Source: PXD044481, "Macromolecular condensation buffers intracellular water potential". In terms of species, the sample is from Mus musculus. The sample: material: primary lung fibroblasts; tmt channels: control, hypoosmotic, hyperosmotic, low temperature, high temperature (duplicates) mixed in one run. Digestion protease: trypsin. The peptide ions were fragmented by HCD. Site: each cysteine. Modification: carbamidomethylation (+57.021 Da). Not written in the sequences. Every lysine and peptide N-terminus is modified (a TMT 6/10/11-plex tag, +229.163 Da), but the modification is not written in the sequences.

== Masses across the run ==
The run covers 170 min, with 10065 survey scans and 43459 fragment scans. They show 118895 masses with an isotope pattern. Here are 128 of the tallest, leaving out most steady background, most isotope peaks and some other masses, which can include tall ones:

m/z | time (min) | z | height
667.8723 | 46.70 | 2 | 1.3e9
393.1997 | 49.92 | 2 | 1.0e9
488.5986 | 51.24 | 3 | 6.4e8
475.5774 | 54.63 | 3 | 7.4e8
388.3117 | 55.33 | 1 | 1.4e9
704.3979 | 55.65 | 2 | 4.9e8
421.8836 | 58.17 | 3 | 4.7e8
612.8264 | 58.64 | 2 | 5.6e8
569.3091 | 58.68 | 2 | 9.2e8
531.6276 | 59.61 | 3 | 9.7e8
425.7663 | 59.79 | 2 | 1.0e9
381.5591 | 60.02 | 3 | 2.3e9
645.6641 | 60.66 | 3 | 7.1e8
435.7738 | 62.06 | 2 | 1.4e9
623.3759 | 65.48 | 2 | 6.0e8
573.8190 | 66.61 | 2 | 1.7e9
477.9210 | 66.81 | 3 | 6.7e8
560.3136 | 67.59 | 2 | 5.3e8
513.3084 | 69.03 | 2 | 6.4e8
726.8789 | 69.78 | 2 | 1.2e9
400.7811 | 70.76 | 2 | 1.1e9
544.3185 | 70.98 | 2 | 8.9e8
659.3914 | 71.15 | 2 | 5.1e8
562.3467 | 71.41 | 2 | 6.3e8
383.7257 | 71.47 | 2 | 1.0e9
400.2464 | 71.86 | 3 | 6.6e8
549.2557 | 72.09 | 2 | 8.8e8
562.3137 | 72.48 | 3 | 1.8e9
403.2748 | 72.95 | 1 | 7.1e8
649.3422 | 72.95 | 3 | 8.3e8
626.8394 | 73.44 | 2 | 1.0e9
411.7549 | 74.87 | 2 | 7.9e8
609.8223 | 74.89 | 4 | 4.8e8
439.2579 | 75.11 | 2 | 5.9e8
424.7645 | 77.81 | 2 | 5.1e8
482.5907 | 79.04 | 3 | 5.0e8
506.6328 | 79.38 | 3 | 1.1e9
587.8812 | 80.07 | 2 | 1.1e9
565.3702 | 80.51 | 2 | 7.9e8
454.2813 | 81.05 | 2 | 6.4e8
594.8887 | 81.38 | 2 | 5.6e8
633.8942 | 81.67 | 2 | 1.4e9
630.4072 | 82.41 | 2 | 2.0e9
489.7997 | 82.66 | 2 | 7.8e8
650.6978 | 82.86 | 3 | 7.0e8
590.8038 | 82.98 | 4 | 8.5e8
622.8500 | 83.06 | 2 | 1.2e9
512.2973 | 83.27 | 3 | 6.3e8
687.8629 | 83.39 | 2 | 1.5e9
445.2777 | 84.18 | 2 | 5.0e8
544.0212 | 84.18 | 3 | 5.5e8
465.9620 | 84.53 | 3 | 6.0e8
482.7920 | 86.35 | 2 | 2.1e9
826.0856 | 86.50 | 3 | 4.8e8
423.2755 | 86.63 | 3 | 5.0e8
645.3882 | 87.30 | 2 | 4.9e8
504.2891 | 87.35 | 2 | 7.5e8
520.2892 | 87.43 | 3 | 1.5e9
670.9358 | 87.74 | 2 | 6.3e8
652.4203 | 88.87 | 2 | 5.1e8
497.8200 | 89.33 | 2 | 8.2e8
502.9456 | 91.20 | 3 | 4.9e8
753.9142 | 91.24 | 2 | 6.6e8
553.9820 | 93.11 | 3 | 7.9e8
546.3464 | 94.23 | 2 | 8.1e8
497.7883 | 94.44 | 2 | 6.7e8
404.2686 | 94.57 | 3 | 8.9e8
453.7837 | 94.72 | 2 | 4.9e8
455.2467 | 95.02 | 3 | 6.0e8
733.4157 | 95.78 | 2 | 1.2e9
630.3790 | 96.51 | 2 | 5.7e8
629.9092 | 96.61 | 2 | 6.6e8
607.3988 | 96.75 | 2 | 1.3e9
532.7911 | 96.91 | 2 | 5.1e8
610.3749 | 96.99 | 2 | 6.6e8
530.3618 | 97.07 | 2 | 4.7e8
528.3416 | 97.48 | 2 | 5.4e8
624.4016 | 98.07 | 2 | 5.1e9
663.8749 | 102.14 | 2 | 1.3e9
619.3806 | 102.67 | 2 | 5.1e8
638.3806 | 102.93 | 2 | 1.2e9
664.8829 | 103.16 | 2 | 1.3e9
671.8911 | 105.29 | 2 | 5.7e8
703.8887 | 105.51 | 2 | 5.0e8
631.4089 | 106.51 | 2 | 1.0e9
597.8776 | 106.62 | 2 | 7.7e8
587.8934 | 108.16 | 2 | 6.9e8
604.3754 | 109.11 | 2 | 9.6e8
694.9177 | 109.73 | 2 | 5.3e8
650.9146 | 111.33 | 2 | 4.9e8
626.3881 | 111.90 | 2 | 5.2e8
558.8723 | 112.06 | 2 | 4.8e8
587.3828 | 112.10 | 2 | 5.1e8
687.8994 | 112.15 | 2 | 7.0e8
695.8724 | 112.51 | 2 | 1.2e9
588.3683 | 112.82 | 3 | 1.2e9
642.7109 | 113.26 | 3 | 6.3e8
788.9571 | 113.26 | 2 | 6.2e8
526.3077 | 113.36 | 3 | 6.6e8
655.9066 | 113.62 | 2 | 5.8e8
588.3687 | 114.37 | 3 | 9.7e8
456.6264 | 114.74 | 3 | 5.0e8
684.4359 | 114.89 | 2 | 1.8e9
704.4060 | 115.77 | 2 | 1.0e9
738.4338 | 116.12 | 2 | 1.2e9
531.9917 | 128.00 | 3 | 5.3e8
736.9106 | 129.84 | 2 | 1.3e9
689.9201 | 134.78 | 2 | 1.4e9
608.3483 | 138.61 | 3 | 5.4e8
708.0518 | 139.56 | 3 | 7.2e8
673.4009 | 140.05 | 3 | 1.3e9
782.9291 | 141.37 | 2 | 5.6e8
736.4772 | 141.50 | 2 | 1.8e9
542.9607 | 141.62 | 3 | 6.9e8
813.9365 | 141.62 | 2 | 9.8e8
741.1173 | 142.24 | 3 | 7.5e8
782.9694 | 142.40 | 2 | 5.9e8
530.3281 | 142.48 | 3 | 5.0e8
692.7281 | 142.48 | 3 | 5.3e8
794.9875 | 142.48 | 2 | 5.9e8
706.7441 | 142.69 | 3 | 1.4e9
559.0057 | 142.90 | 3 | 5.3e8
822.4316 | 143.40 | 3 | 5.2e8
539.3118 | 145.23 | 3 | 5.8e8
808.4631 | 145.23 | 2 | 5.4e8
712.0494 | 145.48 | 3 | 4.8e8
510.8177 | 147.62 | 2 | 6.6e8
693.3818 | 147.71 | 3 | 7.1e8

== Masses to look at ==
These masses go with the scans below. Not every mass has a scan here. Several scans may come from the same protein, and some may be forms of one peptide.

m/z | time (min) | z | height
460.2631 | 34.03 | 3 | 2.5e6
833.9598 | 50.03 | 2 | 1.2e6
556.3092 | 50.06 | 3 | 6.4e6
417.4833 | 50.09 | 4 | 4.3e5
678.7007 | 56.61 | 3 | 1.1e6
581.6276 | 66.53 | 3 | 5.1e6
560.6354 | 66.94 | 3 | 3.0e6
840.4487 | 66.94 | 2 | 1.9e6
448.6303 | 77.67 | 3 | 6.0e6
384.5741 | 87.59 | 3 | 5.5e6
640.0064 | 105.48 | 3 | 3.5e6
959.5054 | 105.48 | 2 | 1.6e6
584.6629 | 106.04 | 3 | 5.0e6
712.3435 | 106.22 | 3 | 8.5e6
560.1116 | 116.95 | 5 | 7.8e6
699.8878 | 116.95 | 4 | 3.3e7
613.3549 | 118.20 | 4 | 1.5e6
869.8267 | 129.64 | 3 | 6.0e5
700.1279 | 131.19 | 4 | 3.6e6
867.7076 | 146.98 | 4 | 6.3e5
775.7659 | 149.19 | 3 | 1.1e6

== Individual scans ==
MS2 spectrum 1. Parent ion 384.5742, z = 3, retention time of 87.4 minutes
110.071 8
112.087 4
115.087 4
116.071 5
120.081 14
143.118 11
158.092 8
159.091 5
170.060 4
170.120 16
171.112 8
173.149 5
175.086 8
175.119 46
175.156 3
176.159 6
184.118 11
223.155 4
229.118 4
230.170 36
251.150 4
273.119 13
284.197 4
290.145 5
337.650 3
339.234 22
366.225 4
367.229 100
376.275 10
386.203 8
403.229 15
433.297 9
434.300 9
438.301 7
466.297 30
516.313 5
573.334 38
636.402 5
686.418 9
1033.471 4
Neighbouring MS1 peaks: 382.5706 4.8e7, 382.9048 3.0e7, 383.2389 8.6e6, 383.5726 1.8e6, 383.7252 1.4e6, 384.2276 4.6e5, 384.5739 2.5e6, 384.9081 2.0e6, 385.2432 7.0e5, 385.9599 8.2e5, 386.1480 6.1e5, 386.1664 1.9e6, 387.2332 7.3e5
Candidate: HVLGILDR
Match confidence: confident
Source protein: A-kinase anchor protein 9 (Akap9, Q70FJ1)
Peak assignments: 110.071: immonium H; 112.087: immonium R-NH3; 143.118: int LG-CO; 158.092: y1-NH3; 171.112: int LG; 175.119: y1; 184.118: b1++; 229.118: int LD; 230.170: whole tag; 273.119: y2-NH3; 284.197: int LGI; 290.145: y2; 339.234: a1; 367.229: b1; 386.203: y3-NH3; 403.229: y3; 438.301: a2; 466.297: b2; 516.313: y4; 573.334: y5; 636.402: b4; 686.418: y6

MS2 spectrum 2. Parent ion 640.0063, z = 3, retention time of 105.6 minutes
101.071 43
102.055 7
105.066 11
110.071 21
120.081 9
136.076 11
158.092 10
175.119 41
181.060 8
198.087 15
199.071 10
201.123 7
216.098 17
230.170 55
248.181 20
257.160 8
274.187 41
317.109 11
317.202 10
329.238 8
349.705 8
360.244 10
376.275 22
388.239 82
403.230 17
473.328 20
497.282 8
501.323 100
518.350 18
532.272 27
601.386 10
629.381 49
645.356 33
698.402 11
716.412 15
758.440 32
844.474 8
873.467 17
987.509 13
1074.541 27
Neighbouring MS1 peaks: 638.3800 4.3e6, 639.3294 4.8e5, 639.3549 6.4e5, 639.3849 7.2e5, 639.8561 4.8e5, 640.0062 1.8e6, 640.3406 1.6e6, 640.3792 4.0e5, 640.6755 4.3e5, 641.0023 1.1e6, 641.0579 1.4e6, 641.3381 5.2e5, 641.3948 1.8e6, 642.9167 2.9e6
Candidate: SALQSQSNDLLEEVR
Match confidence: confident
Source protein: A-kinase anchor protein 9 (Akap9, Q70FJ1)
Peak assignments: 101.071: immonium Q; 102.055: immonium E; 158.092: y1-NH3; 175.119: y1; 198.087: int QS-H2O; 216.098: int QS; 230.170: whole tag; 257.160: y2-NH3; 274.187: y2; 317.109: int SND; 317.202: b1; 360.244: a2; 388.239: b2; 403.230: y3; 473.328: a3; 501.323: b3; 532.272: y4; 601.386: a4; 629.381: b4; 645.356: y5; 698.402: b5-H2O; 716.412: b5; 758.440: y6; 844.474: b6; 873.467: y7; 987.509: y8; 1074.541: y9

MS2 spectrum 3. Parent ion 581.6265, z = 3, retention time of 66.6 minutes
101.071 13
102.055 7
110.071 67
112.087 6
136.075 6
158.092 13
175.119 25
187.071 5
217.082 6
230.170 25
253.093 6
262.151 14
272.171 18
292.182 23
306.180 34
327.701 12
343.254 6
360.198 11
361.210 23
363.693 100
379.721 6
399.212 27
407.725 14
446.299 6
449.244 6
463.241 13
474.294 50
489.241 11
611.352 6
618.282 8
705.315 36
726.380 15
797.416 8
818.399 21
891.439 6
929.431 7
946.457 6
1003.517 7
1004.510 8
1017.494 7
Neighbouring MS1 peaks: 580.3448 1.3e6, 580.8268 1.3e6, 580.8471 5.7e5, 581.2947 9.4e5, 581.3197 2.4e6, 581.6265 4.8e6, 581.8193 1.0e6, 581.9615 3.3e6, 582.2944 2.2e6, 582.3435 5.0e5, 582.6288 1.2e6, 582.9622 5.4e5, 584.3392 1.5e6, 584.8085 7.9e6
Candidate: MLHDAQLSEEQGR
Match confidence: confident
Source protein: A-kinase anchor protein 9 (Akap9, Q70FJ1)
Peak assignments: 101.071: immonium Q; 102.055: immonium E; 110.071: immonium H; 112.087: immonium R-NH3; 158.092: y1-NH3; 175.119: y1; 187.071: int DA; 217.082: int SE; 230.170: whole tag; 253.093: int HD; 306.180: b3++; 360.198: y3; 361.210: b1; 363.693: b4++; 399.212: b5++; 446.299: a2; 463.241: b6++; 474.294: b2; 489.241: y4; 611.352: b3; 618.282: y5; 705.315: y6; 726.380: b4; 797.416: b5; 818.399: y7; 929.431: y8-NH3; 946.457: y8; 1017.494: y9

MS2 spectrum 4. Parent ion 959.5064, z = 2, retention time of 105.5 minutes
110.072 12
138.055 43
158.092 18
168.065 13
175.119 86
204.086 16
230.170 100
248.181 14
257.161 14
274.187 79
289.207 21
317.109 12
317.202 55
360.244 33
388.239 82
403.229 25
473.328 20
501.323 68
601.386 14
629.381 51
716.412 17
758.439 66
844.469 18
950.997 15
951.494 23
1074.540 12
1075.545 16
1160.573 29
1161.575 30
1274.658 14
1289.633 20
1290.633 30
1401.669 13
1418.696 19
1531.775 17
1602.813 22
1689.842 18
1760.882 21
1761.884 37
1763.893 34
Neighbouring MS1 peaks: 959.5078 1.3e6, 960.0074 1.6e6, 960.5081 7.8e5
The same neutral mass as scan 2, in a different charge state and at about the same time. Shared peaks include scan 2's b4, b5, b6, y1, y2, y3, y6 and y9.
Candidate: SALQSQSNDLLEEVR
Match confidence: confident
Source protein: A-kinase anchor protein 9 (Akap9, Q70FJ1)
Peak assignments: 158.092: y1-NH3; 175.119: y1; 230.170: whole tag; 257.161: y2-NH3; 274.187: y2; 289.207: a1; 317.109: int SND; 317.202: b1; 360.244: a2; 388.239: b2; 403.229: y3; 473.328: a3; 501.323: b3; 601.386: a4; 629.381: b4; 716.412: b5; 758.439: y6; 844.469: b6; 950.997: precursor-NH3++; 951.494: precursor-NH3++ isotope; 1074.540: y9; 1075.545: y9 isotope; 1160.573: b9; 1161.575: b9 isotope; 1289.633: y11; 1290.633: y11 isotope

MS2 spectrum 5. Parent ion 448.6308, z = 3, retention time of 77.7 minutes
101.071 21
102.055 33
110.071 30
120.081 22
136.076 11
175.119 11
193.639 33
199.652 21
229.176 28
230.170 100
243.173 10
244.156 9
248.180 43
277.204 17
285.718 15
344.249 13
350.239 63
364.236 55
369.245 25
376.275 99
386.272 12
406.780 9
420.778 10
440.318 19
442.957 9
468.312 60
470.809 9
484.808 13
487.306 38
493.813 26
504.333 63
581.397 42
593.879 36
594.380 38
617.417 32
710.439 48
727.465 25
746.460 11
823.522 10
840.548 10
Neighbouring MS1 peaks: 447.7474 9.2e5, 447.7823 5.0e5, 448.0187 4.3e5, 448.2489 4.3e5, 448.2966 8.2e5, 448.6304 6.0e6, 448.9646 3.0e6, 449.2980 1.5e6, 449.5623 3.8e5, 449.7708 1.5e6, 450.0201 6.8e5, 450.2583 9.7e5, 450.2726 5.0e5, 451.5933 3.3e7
Candidate: RVIELQK
Match confidence: confident
Source protein: A-kinase anchor protein 9 (Akap9, Q70FJ1)
Peak assignments: 101.071: immonium Q; 102.055: immonium E; 193.639: b1++; 230.170: whole tag; 243.173: b2++; 244.156: y2-NH3++; 364.236: b4++; 376.275: y1; 386.272: b1; 420.778: b5++; 442.957: precursor-NH3+++; 468.312: b2-NH3; 470.809: y6-H2O++; 484.808: b6++; 487.306: y2-NH3; 504.333: y2; 581.397: b3-NH3; 617.417: y3; 710.439: b4-NH3; 727.465: b4; 746.460: y4; 823.522: b5-NH3; 840.548: b5

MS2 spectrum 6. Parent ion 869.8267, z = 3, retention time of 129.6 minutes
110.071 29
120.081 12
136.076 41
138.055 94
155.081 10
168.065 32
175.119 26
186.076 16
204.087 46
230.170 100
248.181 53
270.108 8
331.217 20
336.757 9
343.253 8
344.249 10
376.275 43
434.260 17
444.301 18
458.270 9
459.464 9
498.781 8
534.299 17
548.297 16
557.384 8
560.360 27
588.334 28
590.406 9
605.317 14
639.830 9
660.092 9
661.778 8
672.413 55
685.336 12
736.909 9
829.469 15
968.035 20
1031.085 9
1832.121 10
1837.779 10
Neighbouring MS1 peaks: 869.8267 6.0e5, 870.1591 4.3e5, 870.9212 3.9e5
Candidate: TLIDPENMLATTNKTEK selected as M+1
Match confidence: fairly confident
Source protein: Serine/threonine-protein phosphatase 4 regulatory subunit 3B (Ppp4r3b, Q922R5)
Peak assignments: 230.170: whole tag; 331.217: b1; 376.275: y1; 444.301: b2; 557.384: b3; 672.413: b4; 968.035: y13++

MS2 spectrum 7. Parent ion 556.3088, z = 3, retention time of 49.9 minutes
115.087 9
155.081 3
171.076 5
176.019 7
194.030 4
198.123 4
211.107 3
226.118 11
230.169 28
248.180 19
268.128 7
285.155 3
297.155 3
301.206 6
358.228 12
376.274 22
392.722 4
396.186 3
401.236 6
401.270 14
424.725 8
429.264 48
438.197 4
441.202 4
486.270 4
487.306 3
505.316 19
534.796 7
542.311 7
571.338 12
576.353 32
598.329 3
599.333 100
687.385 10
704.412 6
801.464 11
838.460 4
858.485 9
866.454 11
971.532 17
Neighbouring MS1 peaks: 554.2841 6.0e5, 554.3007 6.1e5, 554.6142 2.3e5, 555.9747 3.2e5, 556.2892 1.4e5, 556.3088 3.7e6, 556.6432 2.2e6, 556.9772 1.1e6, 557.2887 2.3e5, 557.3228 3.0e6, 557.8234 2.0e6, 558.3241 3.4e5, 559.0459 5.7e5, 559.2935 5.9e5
Candidate: AGAP(ox)GPP(ox)GPQAEK
Match confidence: fairly confident
Source protein: Collagen alpha-1(XVI) chain (Col16a1, Q8BLX7)
Peak assignments: 155.081: int GP; 171.076: int P(ox)G; 198.123: int PQ-CO; 211.107: int PP(ox); 226.118: int PQ; 230.169: whole tag; 268.128: int P(ox)GP; 297.155: int PQA; 301.206: b1; 358.228: b2; 376.274: y1; 392.722: y5-NH3++; 396.186: int P(ox)GPQ; 401.236: y5++; 401.270: a3; 429.264: b3; 438.197: int P(ox)GPP(ox)G; 486.270: y7++; 487.306: y2-H2O; 505.316: y2; 534.796: y8++; 542.311: b4; 571.338: a5; 576.353: y3; 599.333: b5; 687.385: y4-NH3; 704.412: y4; 801.464: y5; 838.460: a8; 858.485: y6; 866.454: b8; 971.532: y7

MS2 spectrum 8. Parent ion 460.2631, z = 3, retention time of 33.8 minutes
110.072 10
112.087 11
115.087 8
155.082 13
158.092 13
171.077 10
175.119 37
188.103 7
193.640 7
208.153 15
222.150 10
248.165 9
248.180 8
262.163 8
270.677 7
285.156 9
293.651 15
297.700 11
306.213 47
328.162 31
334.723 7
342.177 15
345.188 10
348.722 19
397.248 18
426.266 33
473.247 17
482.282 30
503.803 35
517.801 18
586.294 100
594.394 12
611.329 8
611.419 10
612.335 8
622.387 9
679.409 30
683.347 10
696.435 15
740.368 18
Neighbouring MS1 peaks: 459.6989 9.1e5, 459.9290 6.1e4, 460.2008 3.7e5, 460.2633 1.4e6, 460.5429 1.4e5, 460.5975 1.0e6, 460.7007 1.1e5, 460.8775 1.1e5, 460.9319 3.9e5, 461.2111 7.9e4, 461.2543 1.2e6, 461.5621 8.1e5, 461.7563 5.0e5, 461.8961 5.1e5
Candidate: RGPVGPP(ox)GAP(ox)GR
Match confidence: leaning
Source protein: Collagen and calcium-binding EGF domain-containing protein 1 (Ccbe1, Q3MI99), if the peptide is right
Peak assignments: 112.087: immonium R-NH3; 155.082: int GP; 158.092: y1-NH3; 171.077: int P(ox)G; 175.119: y1; 193.640: b1++; 222.150: b2++; 262.163: b3-NH3++; 270.677: b3++; 293.651: y6++; 328.162: y3-NH3; 342.177: y7++; 345.188: y3; 348.722: b5++; 397.248: b6++; 426.266: b2-NH3; 473.247: y5; 482.282: b8++; 517.801: b9++; 586.294: y6; 622.387: b4-NH3; 679.409: b5-NH3; 683.347: y7; 696.435: b5; 740.368: y8

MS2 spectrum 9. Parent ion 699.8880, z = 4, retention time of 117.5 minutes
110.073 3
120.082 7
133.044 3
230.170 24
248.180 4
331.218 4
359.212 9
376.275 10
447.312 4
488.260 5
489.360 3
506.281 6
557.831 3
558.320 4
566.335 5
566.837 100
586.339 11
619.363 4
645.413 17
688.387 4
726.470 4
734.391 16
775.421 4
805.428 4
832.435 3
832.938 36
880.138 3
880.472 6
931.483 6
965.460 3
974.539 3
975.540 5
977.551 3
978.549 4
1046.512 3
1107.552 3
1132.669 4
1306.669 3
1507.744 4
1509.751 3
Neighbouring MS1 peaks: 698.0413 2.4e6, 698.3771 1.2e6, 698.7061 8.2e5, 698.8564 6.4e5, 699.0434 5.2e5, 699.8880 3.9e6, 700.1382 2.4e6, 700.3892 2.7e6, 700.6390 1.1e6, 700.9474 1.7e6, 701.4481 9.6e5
Candidate: EFIDACLNKDPSFRPTAK
Match confidence: confident
Source protein: Serine/threonine-protein kinase 26 (Stk26, Q99JT2)
Peak assignments: 120.082: immonium F; 133.044: immonium C(cam); 230.170: whole tag; 331.218: a1; 359.212: b1; 376.275: y1; 447.312: y2; 488.260: int PSFR; 506.281: b2; 557.831: y8-H2O++; 558.320: y8-NH3++; 566.837: y8++; 619.363: b3; 645.413: y4; 688.387: y14+++; 734.391: b4; 775.421: b9++; 805.428: b5; 832.938: b10++; 965.460: b6; 1132.669: y8

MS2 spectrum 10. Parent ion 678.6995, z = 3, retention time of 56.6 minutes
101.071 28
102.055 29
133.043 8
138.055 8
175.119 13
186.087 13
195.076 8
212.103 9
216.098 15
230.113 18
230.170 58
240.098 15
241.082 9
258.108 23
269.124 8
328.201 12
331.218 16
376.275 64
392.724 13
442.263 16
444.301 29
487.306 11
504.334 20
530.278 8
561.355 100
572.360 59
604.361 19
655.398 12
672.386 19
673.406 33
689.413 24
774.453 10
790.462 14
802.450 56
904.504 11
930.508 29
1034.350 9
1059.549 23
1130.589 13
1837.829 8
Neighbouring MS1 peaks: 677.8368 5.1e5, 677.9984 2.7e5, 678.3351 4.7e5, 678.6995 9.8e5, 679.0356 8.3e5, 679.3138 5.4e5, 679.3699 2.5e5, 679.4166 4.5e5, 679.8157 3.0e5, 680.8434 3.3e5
Candidate: TLQTEQEANTQGQK
Match confidence: confident
Source protein: A-kinase anchor protein 9 (Akap9, Q70FJ1)
Peak assignments: 101.071: immonium Q; 102.055: immonium E; 186.087: int AN; 212.103: int QT-H2O; 216.098: int NT; 230.113: int QT; 230.170: whole tag; 240.098: int EQ-H2O; 258.108: int EQ; 331.218: b1; 376.275: y1; 444.301: b2; 487.306: y2-NH3; 504.334: y2; 561.355: y3; 572.360: b3; 655.398: b4-H2O; 672.386: y4-NH3; 673.406: b4; 689.413: y4; 774.453: a5; 790.462: y5; 802.450: b5; 904.504: y6; 930.508: b6; 1059.549: b7; 1130.589: b8

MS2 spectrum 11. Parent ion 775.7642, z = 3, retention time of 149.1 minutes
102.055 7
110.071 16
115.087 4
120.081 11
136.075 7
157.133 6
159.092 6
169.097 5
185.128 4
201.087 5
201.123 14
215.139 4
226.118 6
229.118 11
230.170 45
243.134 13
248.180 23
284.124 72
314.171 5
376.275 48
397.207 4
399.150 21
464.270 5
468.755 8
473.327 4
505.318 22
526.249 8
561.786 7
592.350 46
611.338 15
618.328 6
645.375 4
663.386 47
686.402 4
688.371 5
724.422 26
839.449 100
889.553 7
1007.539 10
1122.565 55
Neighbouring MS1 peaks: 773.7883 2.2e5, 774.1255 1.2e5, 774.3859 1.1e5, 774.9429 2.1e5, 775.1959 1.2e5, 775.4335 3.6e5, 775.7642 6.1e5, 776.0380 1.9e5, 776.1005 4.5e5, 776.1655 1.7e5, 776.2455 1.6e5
Candidate: FSFIDPADIEAIIASEK selected as M+1
Match confidence: confident
Source protein: A-kinase anchor protein 9 (Akap9, Q70FJ1)
Peak assignments: 102.055: immonium E; 120.081: immonium F; 157.133: int AI-CO; 169.097: int PA; 185.128: int AI; 201.087: int EA; 201.123: int ID-CO; 215.139: int IE-CO; 229.118: int ID; 230.170: whole tag; 243.134: int IE; 284.124: int DPA; 314.171: int IEA; 376.275: y1; 397.207: int IDPA; 399.150: int DPAD; 464.270: b2; 505.318: y2; 526.249: int PADIE; 592.350: y3; 611.338: b3; 645.375: y4-H2O; 663.386: y4; 724.422: b4; 839.449: b5; 889.553: y6; 1007.539: b7; 1122.565: b8

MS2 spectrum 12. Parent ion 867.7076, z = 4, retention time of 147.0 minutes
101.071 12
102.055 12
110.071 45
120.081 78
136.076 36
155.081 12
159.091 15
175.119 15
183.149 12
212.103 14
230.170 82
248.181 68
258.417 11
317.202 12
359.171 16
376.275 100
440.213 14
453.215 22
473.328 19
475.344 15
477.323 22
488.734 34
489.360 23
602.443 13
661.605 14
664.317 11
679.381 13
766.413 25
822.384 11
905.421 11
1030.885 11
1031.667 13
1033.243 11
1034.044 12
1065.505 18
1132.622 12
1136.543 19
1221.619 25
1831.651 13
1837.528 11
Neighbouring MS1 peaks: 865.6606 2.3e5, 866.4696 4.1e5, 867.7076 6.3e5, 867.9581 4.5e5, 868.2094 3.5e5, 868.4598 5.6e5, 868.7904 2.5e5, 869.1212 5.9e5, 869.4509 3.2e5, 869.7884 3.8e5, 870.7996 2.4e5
Candidate: SMSETGTAAAPGVSSELLSVAAQTLLSSDTK
Match confidence: fairly confident
Source protein: Protein capicua homolog (Cic, Q924A2)
Peak assignments: 101.071: immonium Q; 102.055: immonium E; 230.170: whole tag; 317.202: b1; 376.275: y1; 477.323: y2; 664.317: b4; 679.381: y4; 766.413: y5; 822.384: b6; 905.421: b7-H2O; 1065.505: b9; 1136.543: b10

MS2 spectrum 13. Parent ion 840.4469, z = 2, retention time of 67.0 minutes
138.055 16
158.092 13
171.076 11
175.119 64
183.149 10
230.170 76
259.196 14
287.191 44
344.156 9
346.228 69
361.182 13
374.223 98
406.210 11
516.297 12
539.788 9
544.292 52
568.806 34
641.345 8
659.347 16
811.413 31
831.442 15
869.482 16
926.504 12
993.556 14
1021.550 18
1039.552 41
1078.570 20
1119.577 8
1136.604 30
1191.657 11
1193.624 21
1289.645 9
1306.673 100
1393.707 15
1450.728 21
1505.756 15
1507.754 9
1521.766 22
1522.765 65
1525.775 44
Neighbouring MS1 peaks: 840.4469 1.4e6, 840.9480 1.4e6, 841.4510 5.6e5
Candidate: GSP(ox)GPP(ox)GPIGLQGER
Match confidence: fairly confident
Source protein: Collagen alpha-1(XVI) chain (Col16a1, Q8BLX7)
Peak assignments: 158.092: y1-NH3; 171.076: int P(ox)G; 175.119: y1; 230.170: whole tag; 259.196: a1; 287.191: b1; 344.156: y3-NH3; 346.228: a2; 361.182: y3; 374.223: b2; 516.297: a4; 544.292: b4; 568.806: y11++; 641.345: b5; 659.347: y6; 811.413: b7; 831.442: precursor-H2O++; 869.482: y8; 926.504: y9; 993.556: a9; 1021.550: b9; 1039.552: y10; 1078.570: b10; 1119.577: y11-NH3; 1136.604: y11; 1191.657: b11; 1193.624: y12; 1289.645: y13-NH3; 1306.673: y13; 1393.707: y14

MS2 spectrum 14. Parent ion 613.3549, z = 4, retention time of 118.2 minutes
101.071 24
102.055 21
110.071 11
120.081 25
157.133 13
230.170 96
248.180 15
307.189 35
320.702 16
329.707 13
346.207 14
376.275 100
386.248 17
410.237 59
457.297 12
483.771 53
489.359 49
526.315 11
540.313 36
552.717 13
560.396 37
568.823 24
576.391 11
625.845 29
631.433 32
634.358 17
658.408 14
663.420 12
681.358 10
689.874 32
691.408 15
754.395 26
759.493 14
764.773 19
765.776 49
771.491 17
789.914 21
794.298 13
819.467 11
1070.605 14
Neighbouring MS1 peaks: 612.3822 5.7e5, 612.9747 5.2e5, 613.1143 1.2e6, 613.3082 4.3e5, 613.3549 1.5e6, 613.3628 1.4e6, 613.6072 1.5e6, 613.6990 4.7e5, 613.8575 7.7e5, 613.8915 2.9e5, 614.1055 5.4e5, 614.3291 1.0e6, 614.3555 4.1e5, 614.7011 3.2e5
Candidate: AVGPHQFLGNQEAIQAAIK
Match confidence: confident
Source protein: Bisphosphoglycerate mutase (Bpgm, P15327)
Peak assignments: 101.071: immonium Q; 102.055: immonium E; 110.071: immonium H; 120.081: immonium F; 230.170: whole tag; 346.207: b5++; 376.275: y1; 410.237: b6++; 457.297: b3; 483.771: b7++; 489.359: y2; 540.313: b8++; 560.396: y3; 568.823: b9++; 625.845: b10++; 631.433: y4; 681.358: b11-NH3++; 689.874: b11++; 691.408: b5; 754.395: b12++; 759.493: y5; 789.914: b13++; 819.467: b6

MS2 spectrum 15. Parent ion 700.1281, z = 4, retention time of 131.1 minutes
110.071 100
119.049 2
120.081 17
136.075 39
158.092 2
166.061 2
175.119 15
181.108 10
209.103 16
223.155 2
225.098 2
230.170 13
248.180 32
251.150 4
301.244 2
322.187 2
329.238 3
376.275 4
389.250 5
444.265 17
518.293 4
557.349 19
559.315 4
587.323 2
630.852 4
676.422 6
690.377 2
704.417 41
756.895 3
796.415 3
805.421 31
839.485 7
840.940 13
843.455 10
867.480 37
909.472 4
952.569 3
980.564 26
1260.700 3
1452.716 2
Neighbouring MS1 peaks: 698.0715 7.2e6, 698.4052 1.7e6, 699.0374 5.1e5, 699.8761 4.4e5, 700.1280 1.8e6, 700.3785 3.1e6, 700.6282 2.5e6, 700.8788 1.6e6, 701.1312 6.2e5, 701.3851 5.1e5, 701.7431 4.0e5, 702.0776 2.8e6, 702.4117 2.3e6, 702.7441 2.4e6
Candidate: unidentified

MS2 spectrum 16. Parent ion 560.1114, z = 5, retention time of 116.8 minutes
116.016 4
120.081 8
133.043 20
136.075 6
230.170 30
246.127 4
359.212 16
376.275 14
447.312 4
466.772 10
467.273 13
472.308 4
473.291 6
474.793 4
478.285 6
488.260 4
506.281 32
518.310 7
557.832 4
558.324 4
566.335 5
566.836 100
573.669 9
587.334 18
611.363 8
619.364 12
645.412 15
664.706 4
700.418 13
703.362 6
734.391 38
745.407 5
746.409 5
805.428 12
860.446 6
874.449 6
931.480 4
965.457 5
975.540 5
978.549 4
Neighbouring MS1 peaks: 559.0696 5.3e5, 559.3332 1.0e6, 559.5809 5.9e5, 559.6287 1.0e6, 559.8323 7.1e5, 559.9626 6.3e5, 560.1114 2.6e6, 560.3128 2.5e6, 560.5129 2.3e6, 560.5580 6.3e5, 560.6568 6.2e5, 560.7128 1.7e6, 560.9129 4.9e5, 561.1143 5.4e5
The same neutral mass as scan 9, at another charge. Recurring here: that scan's b3, b4, b5, b6, y1, y2, y4 and y8++.
Candidate: EFIDACLNKDPSFRPTAK
Match confidence: confident
Source protein: Serine/threonine-protein kinase 26 (Stk26, Q99JT2)
Peak assignments: 120.081: immonium F; 133.043: immonium C(cam); 230.170: whole tag; 359.212: b1; 376.275: y1; 447.312: y2; 472.308: int NK; 473.291: int KD; 474.793: y6++; 478.285: a2; 488.260: int PSFR; 506.281: b2; 518.310: y7++; 557.832: y8-H2O++; 558.324: y8-NH3++; 566.836: y8++; 573.669: y11+++; 587.334: int NKD; 611.363: y12+++; 619.364: b3; 645.412: y4; 664.706: y13+++; 700.418: int LNKD; 734.391: b4; 805.428: b5; 965.457: b6

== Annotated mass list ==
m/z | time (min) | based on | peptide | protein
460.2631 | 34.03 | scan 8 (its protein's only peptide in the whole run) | RGPVGPP(ox)GAP(ox)GR (uncertain) | Ccbe1, if the peptide is right (rests on one peptide)
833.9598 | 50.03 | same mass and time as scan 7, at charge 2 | AGAP(ox)GPP(ox)GPQAEK | Col16a1
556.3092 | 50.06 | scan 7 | AGAP(ox)GPP(ox)GPQAEK | Col16a1
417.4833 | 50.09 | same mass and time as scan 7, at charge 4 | AGAP(ox)GPP(ox)GPQAEK | Col16a1
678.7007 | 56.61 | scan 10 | TLQTEQEANTQGQK | Akap9
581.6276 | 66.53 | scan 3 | MLHDAQLSEEQGR | Akap9
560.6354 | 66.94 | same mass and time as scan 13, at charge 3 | GSP(ox)GPP(ox)GPIGLQGER | Col16a1
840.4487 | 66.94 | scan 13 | GSP(ox)GPP(ox)GPIGLQGER | Col16a1
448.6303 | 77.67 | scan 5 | RVIELQK | Akap9
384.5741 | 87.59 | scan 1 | HVLGILDR | Akap9
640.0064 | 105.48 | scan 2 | SALQSQSNDLLEEVR | Akap9
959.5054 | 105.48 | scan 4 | SALQSQSNDLLEEVR | Akap9
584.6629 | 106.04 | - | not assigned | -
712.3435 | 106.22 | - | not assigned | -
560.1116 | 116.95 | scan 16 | EFIDACLNKDPSFRPTAK | Stk26
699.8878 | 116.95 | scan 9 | EFIDACLNKDPSFRPTAK | Stk26
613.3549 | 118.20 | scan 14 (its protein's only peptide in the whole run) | AVGPHQFLGNQEAIQAAIK | Bpgm (rests on one peptide)
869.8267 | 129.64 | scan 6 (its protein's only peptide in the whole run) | TLIDPENMLATTNKTEK selected as M+1 | Ppp4r3b (rests on one peptide)
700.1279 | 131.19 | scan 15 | not assigned | -
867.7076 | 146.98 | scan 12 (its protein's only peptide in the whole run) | SMSETGTAAAPGVSSELLSVAAQTLLSSDTK | Cic (rests on one peptide)
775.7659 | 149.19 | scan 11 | FSFIDPADIEAIIASEK selected as M+1 | Akap9

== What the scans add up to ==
- Scans 1, 2, 3, 4, 5, 10 and 11: 6 peptides of A-kinase anchor protein 9 (Akap9, Q70FJ1). These scans cover residues 503-517, 1713-1720, 2596-2602, 3173-3185, 3281-3294 and 3526-3542 of its 3797 residues.
- Scans 7 and 13: 2 peptides of Collagen alpha-1(XVI) chain (Col16a1, Q8BLX7). These scans cover residues 1036-1050 and 1152-1164 of its 1580 residues.